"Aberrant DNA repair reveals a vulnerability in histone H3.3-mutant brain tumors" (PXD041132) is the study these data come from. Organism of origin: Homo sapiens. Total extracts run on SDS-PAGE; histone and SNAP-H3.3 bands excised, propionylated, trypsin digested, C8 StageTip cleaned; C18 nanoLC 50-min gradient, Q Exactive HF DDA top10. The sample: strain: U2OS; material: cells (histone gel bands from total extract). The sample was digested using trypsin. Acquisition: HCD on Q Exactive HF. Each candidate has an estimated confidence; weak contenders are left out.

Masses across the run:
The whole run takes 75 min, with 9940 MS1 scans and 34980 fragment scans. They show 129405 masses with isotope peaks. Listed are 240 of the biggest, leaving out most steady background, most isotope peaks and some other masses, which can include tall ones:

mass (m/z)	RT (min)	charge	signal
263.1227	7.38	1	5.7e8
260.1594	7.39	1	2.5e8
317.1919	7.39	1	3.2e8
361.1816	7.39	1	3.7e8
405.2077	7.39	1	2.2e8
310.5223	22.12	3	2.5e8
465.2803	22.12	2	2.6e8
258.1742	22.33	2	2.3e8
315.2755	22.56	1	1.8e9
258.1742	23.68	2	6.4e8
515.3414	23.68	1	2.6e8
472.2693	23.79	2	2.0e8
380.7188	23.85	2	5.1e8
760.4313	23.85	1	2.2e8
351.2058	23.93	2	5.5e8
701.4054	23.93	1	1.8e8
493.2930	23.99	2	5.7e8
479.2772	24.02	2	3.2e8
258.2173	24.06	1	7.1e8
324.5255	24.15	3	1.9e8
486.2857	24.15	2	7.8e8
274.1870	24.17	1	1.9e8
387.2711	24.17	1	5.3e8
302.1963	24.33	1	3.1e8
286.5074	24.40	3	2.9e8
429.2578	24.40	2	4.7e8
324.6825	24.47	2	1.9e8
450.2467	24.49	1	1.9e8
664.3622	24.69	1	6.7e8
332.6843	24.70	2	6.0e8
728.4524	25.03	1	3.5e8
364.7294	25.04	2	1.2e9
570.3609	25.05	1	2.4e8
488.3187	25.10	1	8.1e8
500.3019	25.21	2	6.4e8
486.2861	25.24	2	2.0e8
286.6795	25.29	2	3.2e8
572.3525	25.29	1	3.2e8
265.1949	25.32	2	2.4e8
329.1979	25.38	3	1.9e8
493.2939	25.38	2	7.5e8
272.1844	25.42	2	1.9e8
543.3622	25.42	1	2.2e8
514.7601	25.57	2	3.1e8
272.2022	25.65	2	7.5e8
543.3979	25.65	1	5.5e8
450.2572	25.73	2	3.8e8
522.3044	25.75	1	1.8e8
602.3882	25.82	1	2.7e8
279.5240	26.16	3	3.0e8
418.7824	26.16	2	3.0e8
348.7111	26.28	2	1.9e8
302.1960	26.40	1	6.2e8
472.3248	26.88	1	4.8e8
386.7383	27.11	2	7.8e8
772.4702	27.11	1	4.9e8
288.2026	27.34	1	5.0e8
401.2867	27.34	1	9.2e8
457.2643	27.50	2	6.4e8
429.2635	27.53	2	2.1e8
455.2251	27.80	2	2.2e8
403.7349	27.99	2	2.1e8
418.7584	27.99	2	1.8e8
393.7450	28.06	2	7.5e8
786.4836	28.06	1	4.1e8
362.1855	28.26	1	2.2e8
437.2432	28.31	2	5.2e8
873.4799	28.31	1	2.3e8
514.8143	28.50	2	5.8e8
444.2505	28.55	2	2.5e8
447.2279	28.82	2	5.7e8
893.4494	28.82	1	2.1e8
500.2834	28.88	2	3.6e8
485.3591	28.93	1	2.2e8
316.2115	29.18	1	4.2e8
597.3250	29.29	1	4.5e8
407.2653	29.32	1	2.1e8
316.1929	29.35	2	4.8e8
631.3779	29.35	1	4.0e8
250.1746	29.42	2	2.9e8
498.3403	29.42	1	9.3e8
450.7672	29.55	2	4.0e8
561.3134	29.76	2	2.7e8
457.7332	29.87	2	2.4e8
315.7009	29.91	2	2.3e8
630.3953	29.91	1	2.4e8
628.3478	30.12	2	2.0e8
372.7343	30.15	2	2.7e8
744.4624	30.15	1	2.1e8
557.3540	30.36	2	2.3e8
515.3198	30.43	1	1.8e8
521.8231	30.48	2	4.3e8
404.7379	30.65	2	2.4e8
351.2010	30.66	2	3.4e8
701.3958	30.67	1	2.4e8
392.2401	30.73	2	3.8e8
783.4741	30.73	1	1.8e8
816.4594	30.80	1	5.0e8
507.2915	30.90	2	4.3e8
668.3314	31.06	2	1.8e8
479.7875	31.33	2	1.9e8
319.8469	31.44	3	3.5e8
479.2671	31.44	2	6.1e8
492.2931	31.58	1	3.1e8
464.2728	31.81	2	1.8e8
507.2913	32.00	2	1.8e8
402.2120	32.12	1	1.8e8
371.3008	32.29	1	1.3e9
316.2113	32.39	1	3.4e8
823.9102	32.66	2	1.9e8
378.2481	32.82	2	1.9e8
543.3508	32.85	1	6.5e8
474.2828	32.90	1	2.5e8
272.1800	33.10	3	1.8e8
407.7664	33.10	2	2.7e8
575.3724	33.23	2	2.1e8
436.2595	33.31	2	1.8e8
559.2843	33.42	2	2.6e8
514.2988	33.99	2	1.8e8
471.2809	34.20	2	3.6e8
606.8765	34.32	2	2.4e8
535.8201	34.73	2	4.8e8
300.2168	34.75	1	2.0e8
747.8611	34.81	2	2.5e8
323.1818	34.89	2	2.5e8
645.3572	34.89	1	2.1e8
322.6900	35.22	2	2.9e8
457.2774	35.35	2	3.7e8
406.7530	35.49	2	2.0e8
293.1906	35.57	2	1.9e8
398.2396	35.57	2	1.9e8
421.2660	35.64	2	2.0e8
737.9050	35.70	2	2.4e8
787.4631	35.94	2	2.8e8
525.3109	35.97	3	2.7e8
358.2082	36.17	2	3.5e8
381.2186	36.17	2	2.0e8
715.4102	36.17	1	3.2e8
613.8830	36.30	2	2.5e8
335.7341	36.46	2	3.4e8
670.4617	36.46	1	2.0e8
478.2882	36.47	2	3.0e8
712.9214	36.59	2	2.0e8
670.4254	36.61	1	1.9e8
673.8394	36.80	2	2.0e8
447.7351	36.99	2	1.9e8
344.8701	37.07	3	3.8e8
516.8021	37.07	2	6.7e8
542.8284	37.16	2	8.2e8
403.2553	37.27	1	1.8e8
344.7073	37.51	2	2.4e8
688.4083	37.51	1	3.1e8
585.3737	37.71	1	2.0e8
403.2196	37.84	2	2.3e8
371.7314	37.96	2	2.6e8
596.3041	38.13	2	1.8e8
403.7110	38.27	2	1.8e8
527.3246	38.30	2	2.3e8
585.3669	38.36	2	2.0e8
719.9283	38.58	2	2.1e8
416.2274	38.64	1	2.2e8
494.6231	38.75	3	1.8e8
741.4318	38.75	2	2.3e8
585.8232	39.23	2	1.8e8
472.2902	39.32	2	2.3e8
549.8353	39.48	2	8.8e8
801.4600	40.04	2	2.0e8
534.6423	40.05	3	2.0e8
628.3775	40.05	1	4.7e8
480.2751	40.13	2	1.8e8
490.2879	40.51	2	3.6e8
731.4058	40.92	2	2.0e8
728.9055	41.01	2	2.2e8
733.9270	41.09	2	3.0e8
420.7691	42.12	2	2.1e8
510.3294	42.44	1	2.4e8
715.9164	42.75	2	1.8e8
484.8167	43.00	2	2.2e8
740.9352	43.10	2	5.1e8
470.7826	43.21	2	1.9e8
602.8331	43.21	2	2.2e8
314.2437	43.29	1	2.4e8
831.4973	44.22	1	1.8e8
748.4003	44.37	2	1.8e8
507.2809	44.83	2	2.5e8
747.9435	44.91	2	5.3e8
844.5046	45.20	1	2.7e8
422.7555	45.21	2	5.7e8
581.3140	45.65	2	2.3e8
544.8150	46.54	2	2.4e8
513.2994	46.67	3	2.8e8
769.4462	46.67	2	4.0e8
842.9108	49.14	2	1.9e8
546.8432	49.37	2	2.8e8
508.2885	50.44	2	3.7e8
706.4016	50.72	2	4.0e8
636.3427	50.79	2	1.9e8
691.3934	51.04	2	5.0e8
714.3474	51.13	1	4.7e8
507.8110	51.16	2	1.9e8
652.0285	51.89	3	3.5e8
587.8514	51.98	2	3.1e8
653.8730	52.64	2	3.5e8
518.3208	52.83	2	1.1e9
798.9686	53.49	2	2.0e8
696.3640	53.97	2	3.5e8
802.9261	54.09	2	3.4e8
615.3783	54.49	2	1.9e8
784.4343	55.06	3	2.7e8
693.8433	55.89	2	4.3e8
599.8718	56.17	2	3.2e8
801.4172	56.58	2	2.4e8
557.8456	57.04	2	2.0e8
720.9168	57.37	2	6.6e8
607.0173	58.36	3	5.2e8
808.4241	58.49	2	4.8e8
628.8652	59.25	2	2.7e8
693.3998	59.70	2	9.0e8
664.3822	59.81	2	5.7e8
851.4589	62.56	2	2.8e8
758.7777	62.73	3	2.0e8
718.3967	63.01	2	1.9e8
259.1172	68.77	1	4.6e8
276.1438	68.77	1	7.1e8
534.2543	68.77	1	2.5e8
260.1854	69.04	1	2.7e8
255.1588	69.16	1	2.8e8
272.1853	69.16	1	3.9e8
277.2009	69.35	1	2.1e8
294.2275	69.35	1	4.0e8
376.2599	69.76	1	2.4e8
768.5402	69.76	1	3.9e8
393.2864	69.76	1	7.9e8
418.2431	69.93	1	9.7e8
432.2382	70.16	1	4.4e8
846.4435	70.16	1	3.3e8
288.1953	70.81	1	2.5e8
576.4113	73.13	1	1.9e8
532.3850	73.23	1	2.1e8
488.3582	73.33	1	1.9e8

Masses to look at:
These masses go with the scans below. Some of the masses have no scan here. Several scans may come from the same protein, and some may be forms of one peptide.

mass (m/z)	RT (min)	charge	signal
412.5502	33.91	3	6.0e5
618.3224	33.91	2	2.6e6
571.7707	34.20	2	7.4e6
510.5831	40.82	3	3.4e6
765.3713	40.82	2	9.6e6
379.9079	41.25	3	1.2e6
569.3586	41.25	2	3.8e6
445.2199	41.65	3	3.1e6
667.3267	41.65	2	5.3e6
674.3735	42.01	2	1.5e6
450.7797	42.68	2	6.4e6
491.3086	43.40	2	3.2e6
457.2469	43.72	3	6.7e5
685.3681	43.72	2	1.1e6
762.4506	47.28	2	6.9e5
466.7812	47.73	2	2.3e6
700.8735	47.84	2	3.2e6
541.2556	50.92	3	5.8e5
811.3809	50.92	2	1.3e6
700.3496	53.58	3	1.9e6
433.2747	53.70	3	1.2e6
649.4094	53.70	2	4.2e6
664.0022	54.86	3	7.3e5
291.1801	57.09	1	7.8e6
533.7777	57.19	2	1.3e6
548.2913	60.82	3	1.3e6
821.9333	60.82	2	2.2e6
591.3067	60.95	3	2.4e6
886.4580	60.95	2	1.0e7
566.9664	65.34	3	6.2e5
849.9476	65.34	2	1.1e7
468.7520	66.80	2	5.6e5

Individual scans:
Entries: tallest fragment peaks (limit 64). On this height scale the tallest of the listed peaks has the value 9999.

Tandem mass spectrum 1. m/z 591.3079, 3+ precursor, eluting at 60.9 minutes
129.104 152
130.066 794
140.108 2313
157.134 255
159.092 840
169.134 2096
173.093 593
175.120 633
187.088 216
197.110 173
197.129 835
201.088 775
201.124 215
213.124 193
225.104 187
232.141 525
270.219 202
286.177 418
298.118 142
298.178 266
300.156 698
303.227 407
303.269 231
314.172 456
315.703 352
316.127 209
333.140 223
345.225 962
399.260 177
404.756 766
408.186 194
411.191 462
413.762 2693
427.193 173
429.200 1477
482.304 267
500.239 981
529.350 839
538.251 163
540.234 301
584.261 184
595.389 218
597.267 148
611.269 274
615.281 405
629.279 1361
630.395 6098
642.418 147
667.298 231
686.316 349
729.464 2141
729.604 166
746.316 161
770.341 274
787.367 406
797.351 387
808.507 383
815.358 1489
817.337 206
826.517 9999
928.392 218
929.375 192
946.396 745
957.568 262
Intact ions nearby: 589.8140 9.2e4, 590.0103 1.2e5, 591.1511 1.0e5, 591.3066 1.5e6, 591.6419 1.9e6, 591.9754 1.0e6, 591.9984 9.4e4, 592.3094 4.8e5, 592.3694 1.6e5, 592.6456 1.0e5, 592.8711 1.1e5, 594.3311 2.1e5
Best candidate: AEDK[+56.0262]EWMPVTK[+56.0262]LGR
Certainty: fairly confident, 85%
From: Small ribosomal subunit protein uS5 (RPS2, P15880)
Ion assignments:
  159.092 Imm-W
  169.134 int(PV-CO)
  173.093 a2+
  175.120 y1+
  197.129 int(PV)
  201.088 b2+
  201.124 int(VT)
  232.141 y2+
  286.177 int(TK[+56.0262])
  298.178 int(PVT)
  300.156 int(DK[+56.0262])
  314.172 int(K[+56.0262]E)
  315.703 y5++
  345.225 y3+
  399.260 int(TK[+56.0262]L)
  404.756 y7-H2O++
  408.186 b6++
  411.191 int(EDK[+56.0262]-H2O)
  413.762 y7++
  429.200 int(EDK[+56.0262])
  500.239 b4+
  529.350 y4+
  611.269 b5-H2O+
  615.281 int(DK[+56.0262]EW)
  629.279 b5+
  630.395 y5+
  729.464 y6+
  787.367 a6+
  797.351 b6-H2O+
  808.507 y7-H2O+
  815.358 b6+
  826.517 y7+
  928.392 b7-H2O+
  929.375 b7-NH3+
  946.396 b7+
  957.568 y8+

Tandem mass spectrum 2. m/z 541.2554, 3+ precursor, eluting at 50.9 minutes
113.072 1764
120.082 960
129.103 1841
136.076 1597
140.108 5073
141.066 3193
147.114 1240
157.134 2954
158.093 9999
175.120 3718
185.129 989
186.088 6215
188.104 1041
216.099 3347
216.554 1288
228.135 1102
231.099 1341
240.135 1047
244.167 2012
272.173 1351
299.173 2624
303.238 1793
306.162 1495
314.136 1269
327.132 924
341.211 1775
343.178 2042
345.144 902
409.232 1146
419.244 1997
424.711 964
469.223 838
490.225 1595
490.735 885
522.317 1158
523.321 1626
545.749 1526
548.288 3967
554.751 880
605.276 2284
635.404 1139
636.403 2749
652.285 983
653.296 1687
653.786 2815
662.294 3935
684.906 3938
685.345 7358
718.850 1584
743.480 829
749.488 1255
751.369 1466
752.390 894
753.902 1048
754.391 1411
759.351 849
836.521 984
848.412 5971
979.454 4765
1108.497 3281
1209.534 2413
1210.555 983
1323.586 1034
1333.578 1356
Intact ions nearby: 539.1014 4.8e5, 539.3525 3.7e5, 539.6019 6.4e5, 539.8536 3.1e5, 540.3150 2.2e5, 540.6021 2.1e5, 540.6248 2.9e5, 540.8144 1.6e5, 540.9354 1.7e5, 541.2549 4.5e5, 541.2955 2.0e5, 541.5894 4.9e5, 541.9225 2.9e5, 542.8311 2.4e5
Best candidate: NAINTEMYHEIMR
Certainty: confident, 99%
From: Enoyl-CoA delta isomerase 2 (ECI2, O75521)
Ion assignments:
  136.076 Imm-Y
  157.134 int(AI-CO)
  158.093 a2+
  175.120 y1+
  185.129 int(AI)
  186.088 b2+
  188.104 int(NT-CO)
  216.099 int(NT)
  228.135 int(IN)
  231.099 int(TE)
  299.173 b3+
  306.162 y2+
  327.132 int(NTE-H2O)
  343.178 y5++
  345.144 int(NTE)
  419.244 y3+
  424.711 y6++
  490.225 y7++
  545.749 y8-H2O++
  548.288 y4+
  554.751 y8++
  605.276 y9++
  653.296 y10-H2O++
  653.786 y10-NH3++
  662.294 y10++
  685.345 y5+
  848.412 y6+
  979.454 y7+
  1108.497 y8+
  1209.534 y9+
  1323.586 y10+

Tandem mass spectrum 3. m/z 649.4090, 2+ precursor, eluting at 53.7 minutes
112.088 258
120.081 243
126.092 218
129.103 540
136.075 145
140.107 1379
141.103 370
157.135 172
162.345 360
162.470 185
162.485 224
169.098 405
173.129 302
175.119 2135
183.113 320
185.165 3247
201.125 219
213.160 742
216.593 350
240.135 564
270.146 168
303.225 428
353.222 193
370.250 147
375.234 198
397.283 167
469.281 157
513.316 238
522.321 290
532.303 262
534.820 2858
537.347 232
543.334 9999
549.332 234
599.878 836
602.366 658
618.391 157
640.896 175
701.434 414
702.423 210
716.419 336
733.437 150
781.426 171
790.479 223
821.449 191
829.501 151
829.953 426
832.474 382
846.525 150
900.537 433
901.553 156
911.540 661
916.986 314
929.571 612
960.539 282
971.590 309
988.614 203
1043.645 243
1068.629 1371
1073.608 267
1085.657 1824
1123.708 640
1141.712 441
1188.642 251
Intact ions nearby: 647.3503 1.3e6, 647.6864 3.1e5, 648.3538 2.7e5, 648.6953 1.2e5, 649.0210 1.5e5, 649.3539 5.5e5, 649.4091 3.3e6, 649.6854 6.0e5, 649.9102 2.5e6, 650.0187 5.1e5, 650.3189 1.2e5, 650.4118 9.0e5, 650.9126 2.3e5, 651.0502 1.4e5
Best candidate: VIPAALK[+56.0262]AFRR
Certainty: fairly confident, 90%
From: Haloacid dehalogenase-like hydrolase domain-containing 5 (HDHD5, Q9BXW7)
Ion assignments:
  112.088 Imm-R-NH3
  120.081 Imm-F
  141.103 int(PA-CO)
  169.098 int(PA)
  175.119 y1+
  185.165 a2+
  213.160 b2+
  240.135 int(PAA)
  353.222 int(IPAA)
  532.303 y4-NH3+
  534.820 y9-NH3++
  543.334 y9++
  549.332 y4+
  599.878 y10++
  640.896 p-NH3++
  716.419 y5-NH3+
  733.437 y5+
  829.501 y6-NH3+
  846.525 y6+
  900.537 y7-NH3+
  971.590 y8-NH3+
  988.614 y8+
  1068.629 y9-NH3+
  1085.657 y9+
  1123.708 b10+

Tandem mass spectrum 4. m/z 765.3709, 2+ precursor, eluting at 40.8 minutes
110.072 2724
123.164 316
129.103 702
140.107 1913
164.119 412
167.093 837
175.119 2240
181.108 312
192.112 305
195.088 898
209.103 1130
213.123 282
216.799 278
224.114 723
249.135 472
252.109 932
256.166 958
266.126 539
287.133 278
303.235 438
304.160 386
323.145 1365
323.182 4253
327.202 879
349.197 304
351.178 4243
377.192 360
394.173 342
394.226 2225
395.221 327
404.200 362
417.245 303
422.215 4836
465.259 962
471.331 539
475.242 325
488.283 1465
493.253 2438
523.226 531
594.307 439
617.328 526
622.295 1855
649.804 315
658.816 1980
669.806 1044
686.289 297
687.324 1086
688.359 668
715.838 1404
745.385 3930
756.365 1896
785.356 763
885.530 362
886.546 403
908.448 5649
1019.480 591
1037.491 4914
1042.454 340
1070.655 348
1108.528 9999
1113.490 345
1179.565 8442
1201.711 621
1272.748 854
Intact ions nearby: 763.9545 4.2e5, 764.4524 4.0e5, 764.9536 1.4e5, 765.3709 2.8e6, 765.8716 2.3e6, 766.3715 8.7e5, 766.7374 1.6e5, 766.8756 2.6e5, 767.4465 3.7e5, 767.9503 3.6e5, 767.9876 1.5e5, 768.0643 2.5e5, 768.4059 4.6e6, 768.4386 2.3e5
Best candidate: VGGHAAEYGAEALER
Certainty: confident, 99%
From: Hemoglobin subunit alpha (HBA, P01966, Bos taurus) (or a close relative), a common contaminant
Ion assignments:
  110.072 Imm-H
  129.103 a2+
  167.093 int(GH-CO)
  175.119 y1+
  181.108 int(HA-CO)
  195.088 int(GH)
  209.103 int(HA)
  252.109 int(GGH)
  266.126 int(GHA)
  287.133 y2-NH3+
  304.160 y2+
  323.145 int(GGHA)
  323.182 a4+
  351.178 b4+
  404.200 b5-H2O+
  417.245 y3+
  422.215 b5+
  465.259 a6+
  475.242 b6-H2O+
  488.283 y4+
  493.253 b6+
  617.328 y5+
  622.295 b7+
  658.816 y12++
  687.324 y13++
  688.359 y6+
  715.838 y14++
  745.385 y7+
  756.365 p-H2O++
  785.356 b8+
  908.448 y8+
  1019.480 y9-H2O+
  1037.491 y9+
  1042.454 b11+
  1108.528 y10+
  1113.490 b12+
  1179.565 y11+

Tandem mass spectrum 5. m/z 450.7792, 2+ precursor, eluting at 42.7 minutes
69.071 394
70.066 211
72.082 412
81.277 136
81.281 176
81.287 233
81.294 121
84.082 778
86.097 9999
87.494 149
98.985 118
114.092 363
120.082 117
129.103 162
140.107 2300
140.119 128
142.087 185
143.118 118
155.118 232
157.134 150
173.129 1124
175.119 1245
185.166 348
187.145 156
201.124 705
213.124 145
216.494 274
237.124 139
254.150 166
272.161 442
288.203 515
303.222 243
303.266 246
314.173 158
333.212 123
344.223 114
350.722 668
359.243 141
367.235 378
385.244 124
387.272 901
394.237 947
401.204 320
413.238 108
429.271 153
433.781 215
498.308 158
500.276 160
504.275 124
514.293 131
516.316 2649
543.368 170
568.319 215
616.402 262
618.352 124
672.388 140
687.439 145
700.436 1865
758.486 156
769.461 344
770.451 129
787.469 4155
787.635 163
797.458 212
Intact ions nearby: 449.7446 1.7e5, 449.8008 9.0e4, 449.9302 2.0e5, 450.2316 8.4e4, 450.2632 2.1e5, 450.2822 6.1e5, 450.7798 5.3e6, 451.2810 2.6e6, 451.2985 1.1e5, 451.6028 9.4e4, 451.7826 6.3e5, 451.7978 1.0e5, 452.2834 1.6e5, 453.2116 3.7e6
Best candidate: ISK[+56.0262]EVIR
Certainty: fairly confident, 90%
From: Enoyl-CoA delta isomerase 2 (ECI2, O75521)
Ion assignments:
  72.082 Imm-V
  86.097 Imm-L/I
  173.129 a2+
  175.119 y1+
  201.124 b2+
  254.150 int(SK[+56.0262]-H2O)
  272.161 int(SK[+56.0262])
  288.203 y2+
  314.173 int(K[+56.0262]E)
  350.722 y5++
  367.235 b3-H2O+
  385.244 b3+
  387.272 y3+
  394.237 y6++
  401.204 int(SK[+56.0262]E)
  413.238 int(K[+56.0262]EV)
  498.308 y4-H2O+
  500.276 int(SK[+56.0262]EV)
  514.293 b4+
  516.316 y4+
  700.436 y5+
  769.461 y6-H2O+
  787.469 y6+

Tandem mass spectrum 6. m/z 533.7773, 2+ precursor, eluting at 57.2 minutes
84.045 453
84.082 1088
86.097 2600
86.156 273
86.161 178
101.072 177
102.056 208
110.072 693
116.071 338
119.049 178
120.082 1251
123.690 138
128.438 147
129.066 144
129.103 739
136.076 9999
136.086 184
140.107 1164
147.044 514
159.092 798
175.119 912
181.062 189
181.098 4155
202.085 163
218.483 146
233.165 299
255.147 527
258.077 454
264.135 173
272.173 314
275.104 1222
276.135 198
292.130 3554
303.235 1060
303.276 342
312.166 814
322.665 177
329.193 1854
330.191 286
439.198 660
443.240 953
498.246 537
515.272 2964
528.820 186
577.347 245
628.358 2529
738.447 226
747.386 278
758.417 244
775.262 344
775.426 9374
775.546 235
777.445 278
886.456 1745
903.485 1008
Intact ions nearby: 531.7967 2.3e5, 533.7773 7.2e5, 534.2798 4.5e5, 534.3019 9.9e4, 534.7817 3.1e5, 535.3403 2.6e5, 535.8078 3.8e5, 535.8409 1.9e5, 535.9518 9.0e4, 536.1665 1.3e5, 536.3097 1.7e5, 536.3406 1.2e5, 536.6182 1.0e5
Best candidate: YQFLWGPR
Certainty: confident, 99%
From: Melanoma-associated antigen B4 (MAGEB4, O15481) (or a close relative)
Ion assignments:
  84.045 Imm-Q-NH3
  86.097 Imm-L/I
  101.072 Imm-Q
  120.082 Imm-F
  136.076 Imm-Y
  159.092 Imm-W
  175.119 y1+
  255.147 y2-NH3+
  264.135 a2+
  272.173 y2+
  275.104 b2-NH3+
  276.135 int(QF)
  292.130 b2+
  312.166 y3-NH3+
  329.193 y3+
  439.198 b3+
  498.246 y4-NH3+
  515.272 y4+
  628.358 y5+
  775.426 y6+
  886.456 y7-NH3+
  903.485 y7+

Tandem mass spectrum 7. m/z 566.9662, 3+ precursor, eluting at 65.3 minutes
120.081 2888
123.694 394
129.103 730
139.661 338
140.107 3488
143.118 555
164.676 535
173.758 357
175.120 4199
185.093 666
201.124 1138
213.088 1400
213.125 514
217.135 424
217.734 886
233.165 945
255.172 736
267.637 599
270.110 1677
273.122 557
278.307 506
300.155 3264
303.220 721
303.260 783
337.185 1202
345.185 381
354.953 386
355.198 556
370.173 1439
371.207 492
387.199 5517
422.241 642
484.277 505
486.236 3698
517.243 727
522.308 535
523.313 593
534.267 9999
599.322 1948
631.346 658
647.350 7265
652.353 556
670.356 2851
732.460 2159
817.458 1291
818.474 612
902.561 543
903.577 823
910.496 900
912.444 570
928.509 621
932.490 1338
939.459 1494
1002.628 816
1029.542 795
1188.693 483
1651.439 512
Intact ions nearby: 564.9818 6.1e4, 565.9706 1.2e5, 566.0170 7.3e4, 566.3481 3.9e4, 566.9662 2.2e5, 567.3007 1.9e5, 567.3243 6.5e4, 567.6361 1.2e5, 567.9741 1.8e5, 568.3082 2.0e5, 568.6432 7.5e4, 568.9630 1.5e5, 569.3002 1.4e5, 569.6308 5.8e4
Best candidate: DK[+56.0262]WLAPDGLIFPDR
Certainty: fairly confident, 90%
From: Protein arginine N-methyltransferase 1 (PRMT1, Q99873)
Ion assignments:
  120.081 Imm-F
  175.120 y1+
  185.093 int(PD-CO)
  213.088 int(PD)
  267.637 y4++
  270.110 int(PDG)
  273.122 y2-NH3+
  300.155 b2+
  370.173 y3-NH3+
  371.207 int(K[+56.0262]W)
  387.199 y3+
  486.236 b3+
  517.243 y4-NH3+
  534.267 y4+
  599.322 b4+
  647.350 y5+
  652.353 b5-H2O+
  670.356 b5+
  817.458 y7+
  932.490 y8+
  939.459 b8+
  1029.542 y9+

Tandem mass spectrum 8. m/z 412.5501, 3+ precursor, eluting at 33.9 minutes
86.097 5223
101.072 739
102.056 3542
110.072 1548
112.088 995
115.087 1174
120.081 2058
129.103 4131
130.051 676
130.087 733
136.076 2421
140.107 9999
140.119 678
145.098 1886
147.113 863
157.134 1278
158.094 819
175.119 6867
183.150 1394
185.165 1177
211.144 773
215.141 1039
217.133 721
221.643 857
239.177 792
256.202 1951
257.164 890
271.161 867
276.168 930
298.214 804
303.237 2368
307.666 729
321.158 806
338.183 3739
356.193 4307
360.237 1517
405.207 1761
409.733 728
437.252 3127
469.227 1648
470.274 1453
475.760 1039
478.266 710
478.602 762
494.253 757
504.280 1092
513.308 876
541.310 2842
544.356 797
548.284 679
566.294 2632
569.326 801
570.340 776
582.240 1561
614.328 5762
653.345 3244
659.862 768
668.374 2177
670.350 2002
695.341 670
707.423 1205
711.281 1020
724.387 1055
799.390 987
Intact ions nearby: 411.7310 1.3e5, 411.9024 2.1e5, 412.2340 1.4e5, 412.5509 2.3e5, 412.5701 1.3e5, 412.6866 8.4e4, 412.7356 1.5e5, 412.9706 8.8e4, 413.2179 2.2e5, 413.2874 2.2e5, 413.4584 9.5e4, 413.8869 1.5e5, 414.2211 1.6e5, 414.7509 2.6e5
Best candidate: K[+56.0262]REAEEVYR
Certainty: fairly confident, 85%
From: Putative RNA-binding protein Luc7-like 2 (LUC7L2, Q9Y383)
Ion assignments:
  102.056 Imm-E
  112.088 Imm-R-NH3
  136.076 Imm-Y
  157.134 a1+
  158.094 y1-NH3+
  175.119 y1+
  271.161 b4++
  321.158 y2-NH3+
  338.183 y2+
  437.252 y3+
  470.274 b3+
  541.310 b4+
  548.284 y4-H2O+
  566.294 y4+
  670.350 b5+
  695.341 y5+
  799.390 b6+

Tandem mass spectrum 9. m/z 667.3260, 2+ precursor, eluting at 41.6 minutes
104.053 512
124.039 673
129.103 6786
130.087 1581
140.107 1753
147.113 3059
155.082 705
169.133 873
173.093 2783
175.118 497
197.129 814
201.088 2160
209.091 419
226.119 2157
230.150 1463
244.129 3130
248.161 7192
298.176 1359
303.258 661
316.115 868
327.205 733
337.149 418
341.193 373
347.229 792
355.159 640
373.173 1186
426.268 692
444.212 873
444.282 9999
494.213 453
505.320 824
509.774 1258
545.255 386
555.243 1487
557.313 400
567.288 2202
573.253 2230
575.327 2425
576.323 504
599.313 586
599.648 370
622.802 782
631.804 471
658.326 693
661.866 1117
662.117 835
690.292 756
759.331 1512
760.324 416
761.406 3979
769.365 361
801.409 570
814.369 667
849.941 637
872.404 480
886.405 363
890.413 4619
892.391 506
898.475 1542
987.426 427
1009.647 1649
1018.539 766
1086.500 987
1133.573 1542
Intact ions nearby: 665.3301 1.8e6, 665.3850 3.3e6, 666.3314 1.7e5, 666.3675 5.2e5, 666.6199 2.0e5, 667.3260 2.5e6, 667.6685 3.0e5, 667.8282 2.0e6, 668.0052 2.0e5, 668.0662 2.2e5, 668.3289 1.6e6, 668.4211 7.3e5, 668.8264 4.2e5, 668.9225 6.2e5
Best candidate: AEDKEWMPVTK
Certainty: confident, 99%
From: Small ribosomal subunit protein uS5 (RPS2, P15880)
Ion assignments:
  104.053 Imm-M
  129.103 y1-H2O+
  130.087 y1-NH3+
  147.113 y1+
  169.133 int(PV-CO)
  173.093 a2+
  197.129 int(PV)
  201.088 b2+
  230.150 y2-H2O+
  244.129 int(DK)
  248.161 y2+
  298.176 int(PVT)
  316.115 b3+
  347.229 y3+
  355.159 int(EDK-H2O)
  373.173 int(EDK)
  426.268 y4-H2O+
  444.212 b4+
  444.282 y4+
  494.213 b8++
  509.774 y8++
  545.255 a5+
  555.243 b5-H2O+
  557.313 y5-H2O+
  567.288 y9++
  573.253 b5+
  575.327 y5+
  622.802 y10-H2O++
  631.804 y10++
  658.326 p-H2O++
  759.331 b6+
  761.406 y6+
  987.426 b8+
  1018.539 y8+
  1086.500 b9+
  1133.573 y9+

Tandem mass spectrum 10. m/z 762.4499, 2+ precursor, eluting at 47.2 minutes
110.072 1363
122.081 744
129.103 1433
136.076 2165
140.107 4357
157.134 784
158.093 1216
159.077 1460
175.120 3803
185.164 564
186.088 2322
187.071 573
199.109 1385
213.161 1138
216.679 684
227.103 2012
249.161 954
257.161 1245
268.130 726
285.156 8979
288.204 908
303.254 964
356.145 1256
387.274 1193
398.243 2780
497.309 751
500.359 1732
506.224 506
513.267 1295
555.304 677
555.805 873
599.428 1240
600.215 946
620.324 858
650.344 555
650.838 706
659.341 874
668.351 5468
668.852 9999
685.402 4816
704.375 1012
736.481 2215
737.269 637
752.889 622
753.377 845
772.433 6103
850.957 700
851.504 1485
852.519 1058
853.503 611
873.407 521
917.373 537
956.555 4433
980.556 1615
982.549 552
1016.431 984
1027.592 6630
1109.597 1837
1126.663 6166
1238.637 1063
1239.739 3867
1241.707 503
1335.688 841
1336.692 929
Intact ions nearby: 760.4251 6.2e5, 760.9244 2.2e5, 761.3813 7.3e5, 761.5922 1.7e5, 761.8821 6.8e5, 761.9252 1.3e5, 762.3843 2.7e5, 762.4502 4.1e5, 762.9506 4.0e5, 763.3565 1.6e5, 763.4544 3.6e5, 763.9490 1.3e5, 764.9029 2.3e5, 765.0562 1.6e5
Best candidate: NAVIVAK[+56.0262]SPASAK[+56.0262]R
Certainty: fairly confident, 90%
From: Phosphoribosyl pyrophosphate synthase-associated protein 2 (PRPSAP2, O60256)
Ion assignments:
  158.093 a2+
  159.077 int(AS)
  175.120 y1+
  185.164 int(VI-CO)
  186.088 b2+
  213.161 int(VI)
  257.161 a3+
  268.130 b3-NH3+
  285.156 b3+
  398.243 b4+
  497.309 b5+
  685.402 y6+
  772.433 y7+
  956.555 y8+
  1027.592 y9+
  1126.663 y10+
  1239.739 y11+

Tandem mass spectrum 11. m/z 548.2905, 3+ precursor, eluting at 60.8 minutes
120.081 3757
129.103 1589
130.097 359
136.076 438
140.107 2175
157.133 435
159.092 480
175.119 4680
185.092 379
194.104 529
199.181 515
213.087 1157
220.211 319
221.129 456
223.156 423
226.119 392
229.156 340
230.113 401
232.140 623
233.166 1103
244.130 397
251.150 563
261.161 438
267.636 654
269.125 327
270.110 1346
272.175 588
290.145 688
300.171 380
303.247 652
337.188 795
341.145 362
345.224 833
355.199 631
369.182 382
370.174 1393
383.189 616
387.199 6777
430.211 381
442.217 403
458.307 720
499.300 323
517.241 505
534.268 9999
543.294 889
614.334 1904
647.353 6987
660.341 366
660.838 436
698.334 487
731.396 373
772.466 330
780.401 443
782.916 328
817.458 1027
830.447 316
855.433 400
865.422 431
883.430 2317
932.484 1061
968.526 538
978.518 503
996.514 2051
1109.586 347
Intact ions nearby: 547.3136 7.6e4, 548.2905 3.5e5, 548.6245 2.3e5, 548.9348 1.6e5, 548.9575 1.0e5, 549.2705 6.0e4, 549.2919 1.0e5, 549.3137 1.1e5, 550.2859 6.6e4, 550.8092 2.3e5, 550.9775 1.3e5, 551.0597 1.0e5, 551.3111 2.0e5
Relative to scan 7, this peptide measures about 56.03 Da lighter. Shared peaks include that scan's y1+, y3+, y4+, y4++, y5+, y7+ and y8+. Shifted by that mass: that scan's b2+ to 244.130, b3+ to 430.211, b4+ to 543.294, b5+ to 614.334, b8+ to 883.430.
Best candidate: DKWLAPDGLIFPDR
Certainty: confident, 98%
From: Protein arginine N-methyltransferase 1 (PRMT1, Q99873)
Ion assignments:
  120.081 Imm-F
  159.092 Imm-W
  175.119 y1+
  185.092 int(PD-CO)
  194.104 y3++
  213.087 int(PD)
  226.119 b2-H2O+
  233.166 int(IF-CO)
  244.130 b2+
  261.161 int(IF)
  267.636 y4++
  270.110 int(PDG)
  272.175 int(WL-CO)
  290.145 y2+
  300.171 int(WL)
  341.145 int(APDG)
  369.182 y3-H2O+
  370.174 y3-NH3+
  387.199 y3+
  430.211 b3+
  442.217 b8++
  499.300 int(KWLA)
  517.241 y4-NH3+
  534.268 y4+
  543.294 b4+
  614.334 b5+
  647.353 y5+
  817.458 y7+
  855.433 a8+
  865.422 b8-H2O+
  883.430 b8+
  932.484 y8+
  968.526 a9+
  978.518 b9-H2O+
  996.514 b9+
  1109.586 b10+

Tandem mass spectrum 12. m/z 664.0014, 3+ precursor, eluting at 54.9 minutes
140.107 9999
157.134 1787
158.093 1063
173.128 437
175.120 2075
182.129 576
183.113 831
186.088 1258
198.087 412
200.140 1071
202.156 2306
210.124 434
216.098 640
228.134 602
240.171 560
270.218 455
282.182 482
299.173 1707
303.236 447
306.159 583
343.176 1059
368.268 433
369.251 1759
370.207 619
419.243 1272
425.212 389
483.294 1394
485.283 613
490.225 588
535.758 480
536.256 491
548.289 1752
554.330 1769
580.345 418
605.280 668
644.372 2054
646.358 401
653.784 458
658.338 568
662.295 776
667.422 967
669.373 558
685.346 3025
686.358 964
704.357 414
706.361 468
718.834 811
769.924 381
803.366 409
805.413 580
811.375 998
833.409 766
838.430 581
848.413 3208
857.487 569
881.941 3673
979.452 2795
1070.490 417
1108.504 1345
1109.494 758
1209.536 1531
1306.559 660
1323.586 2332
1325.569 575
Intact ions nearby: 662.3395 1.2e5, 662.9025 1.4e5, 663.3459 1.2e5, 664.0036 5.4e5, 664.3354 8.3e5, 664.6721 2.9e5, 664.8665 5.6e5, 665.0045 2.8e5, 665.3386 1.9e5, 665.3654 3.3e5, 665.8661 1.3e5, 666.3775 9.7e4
Relative to scan 2, the neutral mass is about 368.24 Da heavier. The peaks in common include scan 2's y6+, y7+, y7++, y8+, y9+, y9++, y10+ and y10++. Shifted by that mass: scan 2's b2+ to 554.330 (b4+ here), b3+ to 667.422 (b5+ here).
Best candidate: K[+56.0262]K[+56.0262]NAINTEMYHEIMR
Certainty: fairly confident, 85%
From: Enoyl-CoA delta isomerase 2 (ECI2, O75521)
Ion assignments:
  157.134 a1+
  158.093 y1-NH3+
  175.120 y1+
  186.088 int(NA)
  198.087 int(NT-H2O)
  200.140 int(IN-CO)
  210.124 y3++
  216.098 int(NT)
  228.134 int(IN)
  299.173 int(K[+56.0262]N)
  306.159 y2+
  343.176 y5++
  369.251 b2+
  370.207 int(K[+56.0262]NA)
  419.243 y3+
  483.294 b3+
  490.225 y7++
  548.289 y4+
  554.330 b4+
  605.280 y9++
  653.784 y10-NH3++
  658.338 p-NH3+++
  662.295 y10++
  667.422 b5+
  685.346 y5+
  718.834 y11++
  811.375 y13++
  848.413 y6+
  979.452 y7+
  1108.504 y8+
  1209.536 y9+
  1306.559 y10-NH3+
  1323.586 y10+

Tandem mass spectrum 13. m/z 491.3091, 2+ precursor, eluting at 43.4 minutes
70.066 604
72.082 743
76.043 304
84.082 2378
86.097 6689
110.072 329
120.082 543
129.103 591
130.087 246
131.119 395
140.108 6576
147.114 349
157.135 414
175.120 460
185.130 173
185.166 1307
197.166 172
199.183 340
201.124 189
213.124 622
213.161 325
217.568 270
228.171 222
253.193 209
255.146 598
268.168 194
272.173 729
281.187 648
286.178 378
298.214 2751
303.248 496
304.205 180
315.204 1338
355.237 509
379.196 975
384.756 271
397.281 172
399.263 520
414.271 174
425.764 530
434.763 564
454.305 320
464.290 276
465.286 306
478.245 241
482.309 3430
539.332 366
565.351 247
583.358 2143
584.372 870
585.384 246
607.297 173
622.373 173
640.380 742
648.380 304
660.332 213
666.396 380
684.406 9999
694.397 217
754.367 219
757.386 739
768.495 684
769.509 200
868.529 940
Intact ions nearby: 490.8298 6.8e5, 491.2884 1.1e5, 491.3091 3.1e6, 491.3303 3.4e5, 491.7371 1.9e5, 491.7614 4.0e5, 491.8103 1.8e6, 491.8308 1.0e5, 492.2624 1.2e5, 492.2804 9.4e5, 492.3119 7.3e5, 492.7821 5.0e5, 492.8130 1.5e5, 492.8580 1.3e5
Best candidate: LK[+56.0262]TTPLPR
Certainty: fairly confident, 90%
From: Haloacid dehalogenase-like hydrolase domain-containing 5 (HDHD5, Q9BXW7)
Ion assignments:
  70.066 Imm-P
  86.097 Imm-L/I
  175.120 y1+
  255.146 y2-NH3+
  268.168 int(K[+56.0262]T-H2O)
  272.173 y2+
  281.187 b2-NH3+
  286.178 int(K[+56.0262]T)
  298.214 b2+
  399.263 b3+
  425.764 y7-H2O++
  434.763 y7++
  465.286 y4-NH3+
  482.309 y4+
  565.351 y5-H2O+
  583.358 y5+
  666.396 y6-H2O+
  684.406 y6+
  868.529 y7+

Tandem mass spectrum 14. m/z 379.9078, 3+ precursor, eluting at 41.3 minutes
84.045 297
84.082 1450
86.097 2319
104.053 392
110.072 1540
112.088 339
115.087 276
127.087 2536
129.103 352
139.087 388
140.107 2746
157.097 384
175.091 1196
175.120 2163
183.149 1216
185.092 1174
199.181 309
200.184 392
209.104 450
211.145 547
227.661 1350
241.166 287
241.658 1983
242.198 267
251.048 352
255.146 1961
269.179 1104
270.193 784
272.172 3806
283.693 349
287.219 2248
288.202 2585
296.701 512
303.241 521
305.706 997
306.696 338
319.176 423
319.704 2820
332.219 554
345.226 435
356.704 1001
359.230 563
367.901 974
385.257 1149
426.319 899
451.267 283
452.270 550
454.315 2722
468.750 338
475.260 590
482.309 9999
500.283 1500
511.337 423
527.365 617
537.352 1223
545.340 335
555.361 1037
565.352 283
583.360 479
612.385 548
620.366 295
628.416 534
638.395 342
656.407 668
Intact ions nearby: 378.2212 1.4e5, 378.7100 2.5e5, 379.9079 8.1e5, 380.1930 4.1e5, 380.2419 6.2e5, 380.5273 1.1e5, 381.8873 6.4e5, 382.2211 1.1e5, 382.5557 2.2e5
Against scan 13, this peptide measures about 156.10 Da heavier. The peaks in common include that scan's y1+, y2+, y4+ and y5+. Moved by the same mass: that scan's b2+ to 454.315 (b3+ here), b3+ to 555.361 (b4+ here).
Best candidate: RLK[+56.0262]TTPLPR
Certainty: fairly confident, 90%
From: Haloacid dehalogenase-like hydrolase domain-containing 5 (HDHD5, Q9BXW7)
Ion assignments:
  86.097 Imm-L/I
  112.088 Imm-R-NH3
  127.087 b2-NH3++
  175.120 y1+
  183.149 int(PL-CO)
  211.145 int(PL)
  227.661 b3++
  241.658 y4++
  242.198 a2+
  255.146 y2-NH3+
  269.179 b4-H2O++
  270.193 b2+
  272.172 y2+
  319.704 b5-H2O++
  385.257 y3+
  426.319 a3+
  454.315 b3+
  482.309 y4+
  527.365 a4+
  537.352 b4-H2O+
  555.361 b4+
  565.352 y5-H2O+
  583.360 y5+
  628.416 a5+
  638.395 b5-H2O+
  656.407 b5+

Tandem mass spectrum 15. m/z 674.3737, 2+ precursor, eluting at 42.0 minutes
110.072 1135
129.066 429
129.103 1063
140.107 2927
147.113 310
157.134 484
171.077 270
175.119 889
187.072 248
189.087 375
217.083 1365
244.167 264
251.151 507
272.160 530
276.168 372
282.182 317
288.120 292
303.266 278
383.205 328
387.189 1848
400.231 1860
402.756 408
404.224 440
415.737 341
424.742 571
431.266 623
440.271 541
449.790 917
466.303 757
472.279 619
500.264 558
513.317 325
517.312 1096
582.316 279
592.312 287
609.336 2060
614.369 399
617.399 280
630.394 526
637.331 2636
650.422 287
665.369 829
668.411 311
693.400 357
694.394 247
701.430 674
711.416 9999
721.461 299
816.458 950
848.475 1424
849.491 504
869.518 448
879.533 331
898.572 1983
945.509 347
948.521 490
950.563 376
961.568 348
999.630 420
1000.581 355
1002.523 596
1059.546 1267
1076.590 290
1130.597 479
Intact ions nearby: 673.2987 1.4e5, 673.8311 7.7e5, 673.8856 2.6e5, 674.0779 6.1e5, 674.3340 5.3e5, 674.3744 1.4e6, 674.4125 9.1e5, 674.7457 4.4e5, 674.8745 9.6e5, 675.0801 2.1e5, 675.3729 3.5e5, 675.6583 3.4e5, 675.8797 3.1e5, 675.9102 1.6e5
Best candidate: K[+56.0262]SDLHPTLPAGR
Certainty: leaning, 80%
Runners-up: [+56.0262]-KSDLHPTLPAGR - doubtful, 5%
Too few site-determining ions to place the modification firmly.
From: Cell cycle control protein 50A (TMEM30A, Q9NV96)
Ion assignments for the first candidate:
  110.072 Imm-H
  129.066 int(AG)
  157.134 a1+
  175.119 y1+
  244.167 a2+
  251.151 int(LH)
  272.160 b2+
  282.182 int(LPA)
  383.205 y4-NH3+
  387.189 b3+
  400.231 y4+
  415.737 y8-H2O++
  424.742 y8++
  472.279 y9-H2O++
  513.317 y5+
  582.316 y11++
  609.336 a5+
  614.369 y6+
  637.331 b5+
  665.369 p-H2O++
  693.400 y7-H2O+
  694.394 y7-NH3+
  711.416 y7+
  848.475 y8+
  948.521 b8+
  961.568 y9+
  1076.590 y10+

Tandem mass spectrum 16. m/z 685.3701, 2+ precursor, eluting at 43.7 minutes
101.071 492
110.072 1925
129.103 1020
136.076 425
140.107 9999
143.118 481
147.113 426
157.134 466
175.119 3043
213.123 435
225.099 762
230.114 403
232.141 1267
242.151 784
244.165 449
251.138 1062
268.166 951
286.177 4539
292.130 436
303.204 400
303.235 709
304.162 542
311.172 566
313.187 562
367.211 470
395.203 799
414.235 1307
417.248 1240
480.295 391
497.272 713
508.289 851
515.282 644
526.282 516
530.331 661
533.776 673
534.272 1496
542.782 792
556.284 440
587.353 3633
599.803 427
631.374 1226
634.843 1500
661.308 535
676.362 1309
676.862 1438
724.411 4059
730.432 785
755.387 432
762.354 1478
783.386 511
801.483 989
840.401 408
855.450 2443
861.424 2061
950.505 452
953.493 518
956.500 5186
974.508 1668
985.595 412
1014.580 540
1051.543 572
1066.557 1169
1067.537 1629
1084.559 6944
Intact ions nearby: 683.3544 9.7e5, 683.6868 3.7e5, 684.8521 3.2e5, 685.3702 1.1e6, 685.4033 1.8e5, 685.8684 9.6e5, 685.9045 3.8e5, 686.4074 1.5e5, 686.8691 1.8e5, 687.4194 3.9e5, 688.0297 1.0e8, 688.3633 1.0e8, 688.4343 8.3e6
Best candidate: TK[+56.0262]QTMHGILER
Certainty: fairly confident, 90%
From: Fructose-2,6-bisphosphatase TIGAR (TIGAR, Q9NQ88)
Ion assignments:
  101.071 Imm-Q
  110.072 Imm-H
  175.119 y1+
  230.114 int(QT)
  268.166 b2-H2O+
  286.177 b2+
  304.162 y2+
  313.187 int(K[+56.0262]Q)
  414.235 b3+
  417.248 y3+
  497.272 b4-H2O+
  515.282 b4+
  530.331 y4+
  533.776 y9-H2O++
  534.272 y9-NH3++
  542.782 y9++
  587.353 y5+
  634.843 y10++
  676.362 p-H2O++
  676.862 p-H2O++ isotope
  724.411 y6+
  755.387 a6+
  783.386 b6+
  840.401 b7+
  855.450 y7+
  953.493 b8+
  956.500 y8+
  1067.537 y9-NH3+
  1084.559 y9+

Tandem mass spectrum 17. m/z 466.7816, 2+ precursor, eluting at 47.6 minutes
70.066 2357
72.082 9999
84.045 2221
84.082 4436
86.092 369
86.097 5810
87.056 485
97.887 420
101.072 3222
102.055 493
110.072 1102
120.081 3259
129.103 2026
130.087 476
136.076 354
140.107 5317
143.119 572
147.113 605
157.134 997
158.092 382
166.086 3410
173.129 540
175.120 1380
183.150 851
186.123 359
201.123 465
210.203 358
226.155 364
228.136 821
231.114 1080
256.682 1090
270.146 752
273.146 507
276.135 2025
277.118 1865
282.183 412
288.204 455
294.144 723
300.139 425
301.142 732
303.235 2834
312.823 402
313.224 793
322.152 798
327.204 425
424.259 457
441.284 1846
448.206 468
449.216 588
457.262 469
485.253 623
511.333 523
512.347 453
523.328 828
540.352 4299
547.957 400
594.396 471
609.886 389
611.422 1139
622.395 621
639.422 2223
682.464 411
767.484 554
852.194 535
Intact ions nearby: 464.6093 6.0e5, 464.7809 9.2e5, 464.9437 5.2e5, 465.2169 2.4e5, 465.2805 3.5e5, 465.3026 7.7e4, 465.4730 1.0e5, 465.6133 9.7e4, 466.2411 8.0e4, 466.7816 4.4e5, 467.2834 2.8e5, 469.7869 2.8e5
Best candidate: KK[+56.0262]QVVQF
Certainty: fairly confident, 85%
From: Quinone oxidoreductase-like protein 1 (CRYZL1, O95825)
Ion assignments:
  72.082 Imm-V
  84.045 Imm-Q-NH3
  84.082 Imm-K-NH3
  101.072 Imm-Q
  120.081 Imm-F
  166.086 y1+
  276.135 y2-H2O+
  277.118 y2-NH3+
  294.144 y2+
  313.224 b2+
  327.204 int(QVV)
  424.259 b3-NH3+
  441.284 b3+
  523.328 b4-NH3+
  540.352 b4+
  611.422 a5+
  622.395 b5-NH3+
  639.422 b5+
  767.484 b6+

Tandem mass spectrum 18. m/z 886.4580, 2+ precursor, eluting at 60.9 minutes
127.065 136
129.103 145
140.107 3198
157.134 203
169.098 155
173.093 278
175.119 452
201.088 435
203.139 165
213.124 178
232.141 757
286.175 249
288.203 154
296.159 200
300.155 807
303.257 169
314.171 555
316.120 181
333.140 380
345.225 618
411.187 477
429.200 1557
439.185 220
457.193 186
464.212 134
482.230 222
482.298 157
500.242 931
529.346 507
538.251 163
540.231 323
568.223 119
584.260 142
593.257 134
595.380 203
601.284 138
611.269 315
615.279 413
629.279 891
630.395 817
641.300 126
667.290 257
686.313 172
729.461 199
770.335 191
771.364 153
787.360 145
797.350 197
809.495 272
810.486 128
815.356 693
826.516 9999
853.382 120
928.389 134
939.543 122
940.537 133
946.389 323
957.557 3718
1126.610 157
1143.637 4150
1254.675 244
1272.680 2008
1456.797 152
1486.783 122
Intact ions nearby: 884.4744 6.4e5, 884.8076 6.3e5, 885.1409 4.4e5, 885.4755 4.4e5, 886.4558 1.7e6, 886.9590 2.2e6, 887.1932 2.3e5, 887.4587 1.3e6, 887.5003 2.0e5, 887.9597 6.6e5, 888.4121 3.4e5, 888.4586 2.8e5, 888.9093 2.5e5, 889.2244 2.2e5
Same neutral mass as scan 1, in a different charge state and at about the same time. Shared peaks include that scan's y1+, y2+, y3+, y4+, y5+, y6+, y7+ and y8+.
Best candidate: AEDK[+56.0262]EWMPVTK[+56.0262]LGR
Certainty: fairly confident, 90%
From: Small ribosomal subunit protein uS5 (RPS2, P15880)
Ion assignments:
  173.093 a2+
  175.119 y1+
  201.088 b2+
  232.141 y2+
  286.175 int(TK[+56.0262])
  296.159 int(K[+56.0262]E-H2O)
  300.155 int(DK[+56.0262])
  314.171 int(K[+56.0262]E)
  345.225 y3+
  411.187 int(EDK[+56.0262]-H2O)
  429.200 int(EDK[+56.0262])
  482.230 b4-H2O+
  482.298 int(PVTK[+56.0262])
  529.346 y4+
  595.380 int(PVTK[+56.0262]L)
  601.284 a5+
  611.269 b5-H2O+
  615.279 int(DK[+56.0262]EW)
  629.279 b5+
  630.395 y5+
  729.461 y6+
  787.360 a6+
  797.350 b6-H2O+
  809.495 y7-NH3+
  815.356 b6+
  826.516 y7+
  928.389 b7-H2O+
  939.543 y8-H2O+
  940.537 y8-NH3+
  957.557 y8+
  1126.610 y9-NH3+
  1143.637 y9+
  1254.675 y10-H2O+
  1272.680 y10+
  1456.797 y11+

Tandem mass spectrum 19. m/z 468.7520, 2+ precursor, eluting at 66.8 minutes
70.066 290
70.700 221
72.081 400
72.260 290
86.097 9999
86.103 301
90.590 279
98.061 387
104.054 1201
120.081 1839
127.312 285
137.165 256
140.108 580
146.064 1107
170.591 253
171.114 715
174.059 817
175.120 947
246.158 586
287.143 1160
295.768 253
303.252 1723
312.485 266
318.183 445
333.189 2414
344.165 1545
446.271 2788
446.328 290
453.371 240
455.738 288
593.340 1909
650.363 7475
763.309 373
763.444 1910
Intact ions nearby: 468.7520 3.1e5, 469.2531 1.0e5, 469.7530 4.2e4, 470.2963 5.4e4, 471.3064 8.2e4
Best candidate: [+42.0106]-MLGFLSAR
Certainty: confident, 99%
From: DNA excision repair protein ERCC-8 (ERCC8, Q13216)
Ion assignments:
  86.097 Imm-L/I
  104.054 Imm-M
  120.081 Imm-F
  146.064 a1+
  171.114 int(LG)
  174.059 b1+
  175.120 y1+
  246.158 y2+
  287.143 b2+
  318.183 int(LGF)
  333.189 y3+
  344.165 b3+
  446.271 y4+
  593.340 y5+
  650.363 y6+
  763.444 y7+

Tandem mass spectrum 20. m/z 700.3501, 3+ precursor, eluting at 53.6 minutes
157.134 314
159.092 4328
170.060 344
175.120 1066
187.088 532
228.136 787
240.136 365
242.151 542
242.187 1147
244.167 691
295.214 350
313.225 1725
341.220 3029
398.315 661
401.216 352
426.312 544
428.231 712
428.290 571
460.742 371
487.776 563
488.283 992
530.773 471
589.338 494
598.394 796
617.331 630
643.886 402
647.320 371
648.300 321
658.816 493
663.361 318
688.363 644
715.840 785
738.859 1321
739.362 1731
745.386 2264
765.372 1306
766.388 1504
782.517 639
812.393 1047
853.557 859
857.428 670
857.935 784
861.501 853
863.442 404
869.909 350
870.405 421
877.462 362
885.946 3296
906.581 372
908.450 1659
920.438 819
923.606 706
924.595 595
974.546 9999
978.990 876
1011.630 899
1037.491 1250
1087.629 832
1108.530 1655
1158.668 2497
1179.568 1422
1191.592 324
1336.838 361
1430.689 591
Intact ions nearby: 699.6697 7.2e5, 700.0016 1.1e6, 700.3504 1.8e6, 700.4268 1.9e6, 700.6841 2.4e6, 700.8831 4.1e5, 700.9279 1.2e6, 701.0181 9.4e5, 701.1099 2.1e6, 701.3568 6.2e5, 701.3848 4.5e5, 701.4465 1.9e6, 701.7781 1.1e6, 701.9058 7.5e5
Relative to scan 4, this peptide measures about 569.30 Da heavier. The peaks in common include scan 4's y6+, y7+, y8+, y9+, y10+, y11+, y12++ and y14++. Moved by the same mass: that scan's b7+ to 1191.592 (b12+ here).
Best candidate: AAWGK[+56.0262]VGGHAAEYGAEALER
Certainty: fairly confident, 90%
From: Hemoglobin subunit alpha (HBA, P01966, Bos taurus) (or a close relative), a common contaminant
Ion assignments:
  159.092 Imm-W
  175.120 y1+
  341.220 int(GK[+56.0262]V)
  428.231 int(WGK[+56.0262])
  460.742 b9++
  488.283 y4+
  617.331 y5+
  658.816 y12++
  688.363 y6+
  715.840 y14++
  745.386 y7+
  765.372 y15++
  766.388 b8-NH3+
  857.428 y16++
  857.935 y16++ isotope
  885.946 y17++
  908.450 y8+
  978.990 y18++
  1037.491 y9+
  1108.530 y10+
  1179.568 y11+
  1191.592 b12+

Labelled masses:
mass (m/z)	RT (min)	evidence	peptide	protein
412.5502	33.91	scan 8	K[+56.0262]REAEEVYR	LUC7L2
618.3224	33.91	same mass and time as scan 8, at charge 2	K[+56.0262]REAEEVYR	LUC7L2
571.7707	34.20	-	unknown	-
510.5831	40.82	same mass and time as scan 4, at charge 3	VGGHAAEYGAEALER	HBA of Bos taurus (or a close relative), a contaminant
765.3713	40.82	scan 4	VGGHAAEYGAEALER	HBA of Bos taurus (or a close relative), a contaminant
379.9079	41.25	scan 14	RLK[+56.0262]TTPLPR	HDHD5
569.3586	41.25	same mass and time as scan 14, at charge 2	RLK[+56.0262]TTPLPR	HDHD5
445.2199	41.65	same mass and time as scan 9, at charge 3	AEDKEWMPVTK	RPS2
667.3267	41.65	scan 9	AEDKEWMPVTK	RPS2
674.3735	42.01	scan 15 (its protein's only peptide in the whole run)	K[+56.0262]SDLHPTLPAGR (site uncertain)	TMEM30A (rests on one peptide)
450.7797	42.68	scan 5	ISK[+56.0262]EVIR	ECI2
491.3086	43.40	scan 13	LK[+56.0262]TTPLPR	HDHD5
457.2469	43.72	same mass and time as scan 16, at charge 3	TK[+56.0262]QTMHGILER	TIGAR
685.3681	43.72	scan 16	TK[+56.0262]QTMHGILER	TIGAR
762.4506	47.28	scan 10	NAVIVAK[+56.0262]SPASAK[+56.0262]R	PRPSAP2
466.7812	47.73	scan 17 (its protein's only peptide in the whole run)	KK[+56.0262]QVVQF	CRYZL1 (rests on one peptide)
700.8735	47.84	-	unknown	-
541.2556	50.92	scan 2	NAINTEMYHEIMR	ECI2
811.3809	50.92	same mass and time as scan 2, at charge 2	NAINTEMYHEIMR	ECI2
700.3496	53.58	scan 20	AAWGK[+56.0262]VGGHAAEYGAEALER	HBA of Bos taurus (or a close relative), a contaminant
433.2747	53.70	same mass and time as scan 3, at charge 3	VIPAALK[+56.0262]AFRR	HDHD5
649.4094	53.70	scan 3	VIPAALK[+56.0262]AFRR	HDHD5
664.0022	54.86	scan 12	K[+56.0262]K[+56.0262]NAINTEMYHEIMR	ECI2
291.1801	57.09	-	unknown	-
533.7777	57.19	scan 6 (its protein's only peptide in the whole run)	YQFLWGPR	MAGEB4 (or a close relative) (rests on one peptide)
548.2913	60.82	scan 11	DKWLAPDGLIFPDR	PRMT1
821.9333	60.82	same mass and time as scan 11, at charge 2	DKWLAPDGLIFPDR	PRMT1
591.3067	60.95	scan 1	AEDK[+56.0262]EWMPVTK[+56.0262]LGR	RPS2
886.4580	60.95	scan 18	AEDK[+56.0262]EWMPVTK[+56.0262]LGR	RPS2
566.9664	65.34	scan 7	DK[+56.0262]WLAPDGLIFPDR	PRMT1
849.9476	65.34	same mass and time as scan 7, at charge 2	DK[+56.0262]WLAPDGLIFPDR	PRMT1
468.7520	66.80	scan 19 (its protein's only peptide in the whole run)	[+42.0106]-MLGFLSAR	ERCC8 (rests on one peptide)

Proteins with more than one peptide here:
- Scans 1, 9 and 18: 2 peptides of Small ribosomal subunit protein uS5 (RPS2, P15880). These scans cover residues 55-68 of its 293 residues.
- Scans 2, 5 and 12: 3 peptides of Enoyl-CoA delta isomerase 2 (ECI2, O75521). These scans cover residues 160-174 and 347-353 of its 394 residues.
- Scans 3, 13 and 14: 3 peptides of Haloacid dehalogenase-like hydrolase domain-containing 5 (HDHD5, Q9BXW7). These scans cover residues 63-73 and 175-183 of its 423 residues.
- Scans 4 and 20: 2 peptides of Hemoglobin subunit alpha (HBA, P01966, Bos taurus), a common contaminant. These scans cover residues 13-32 of its 142 residues.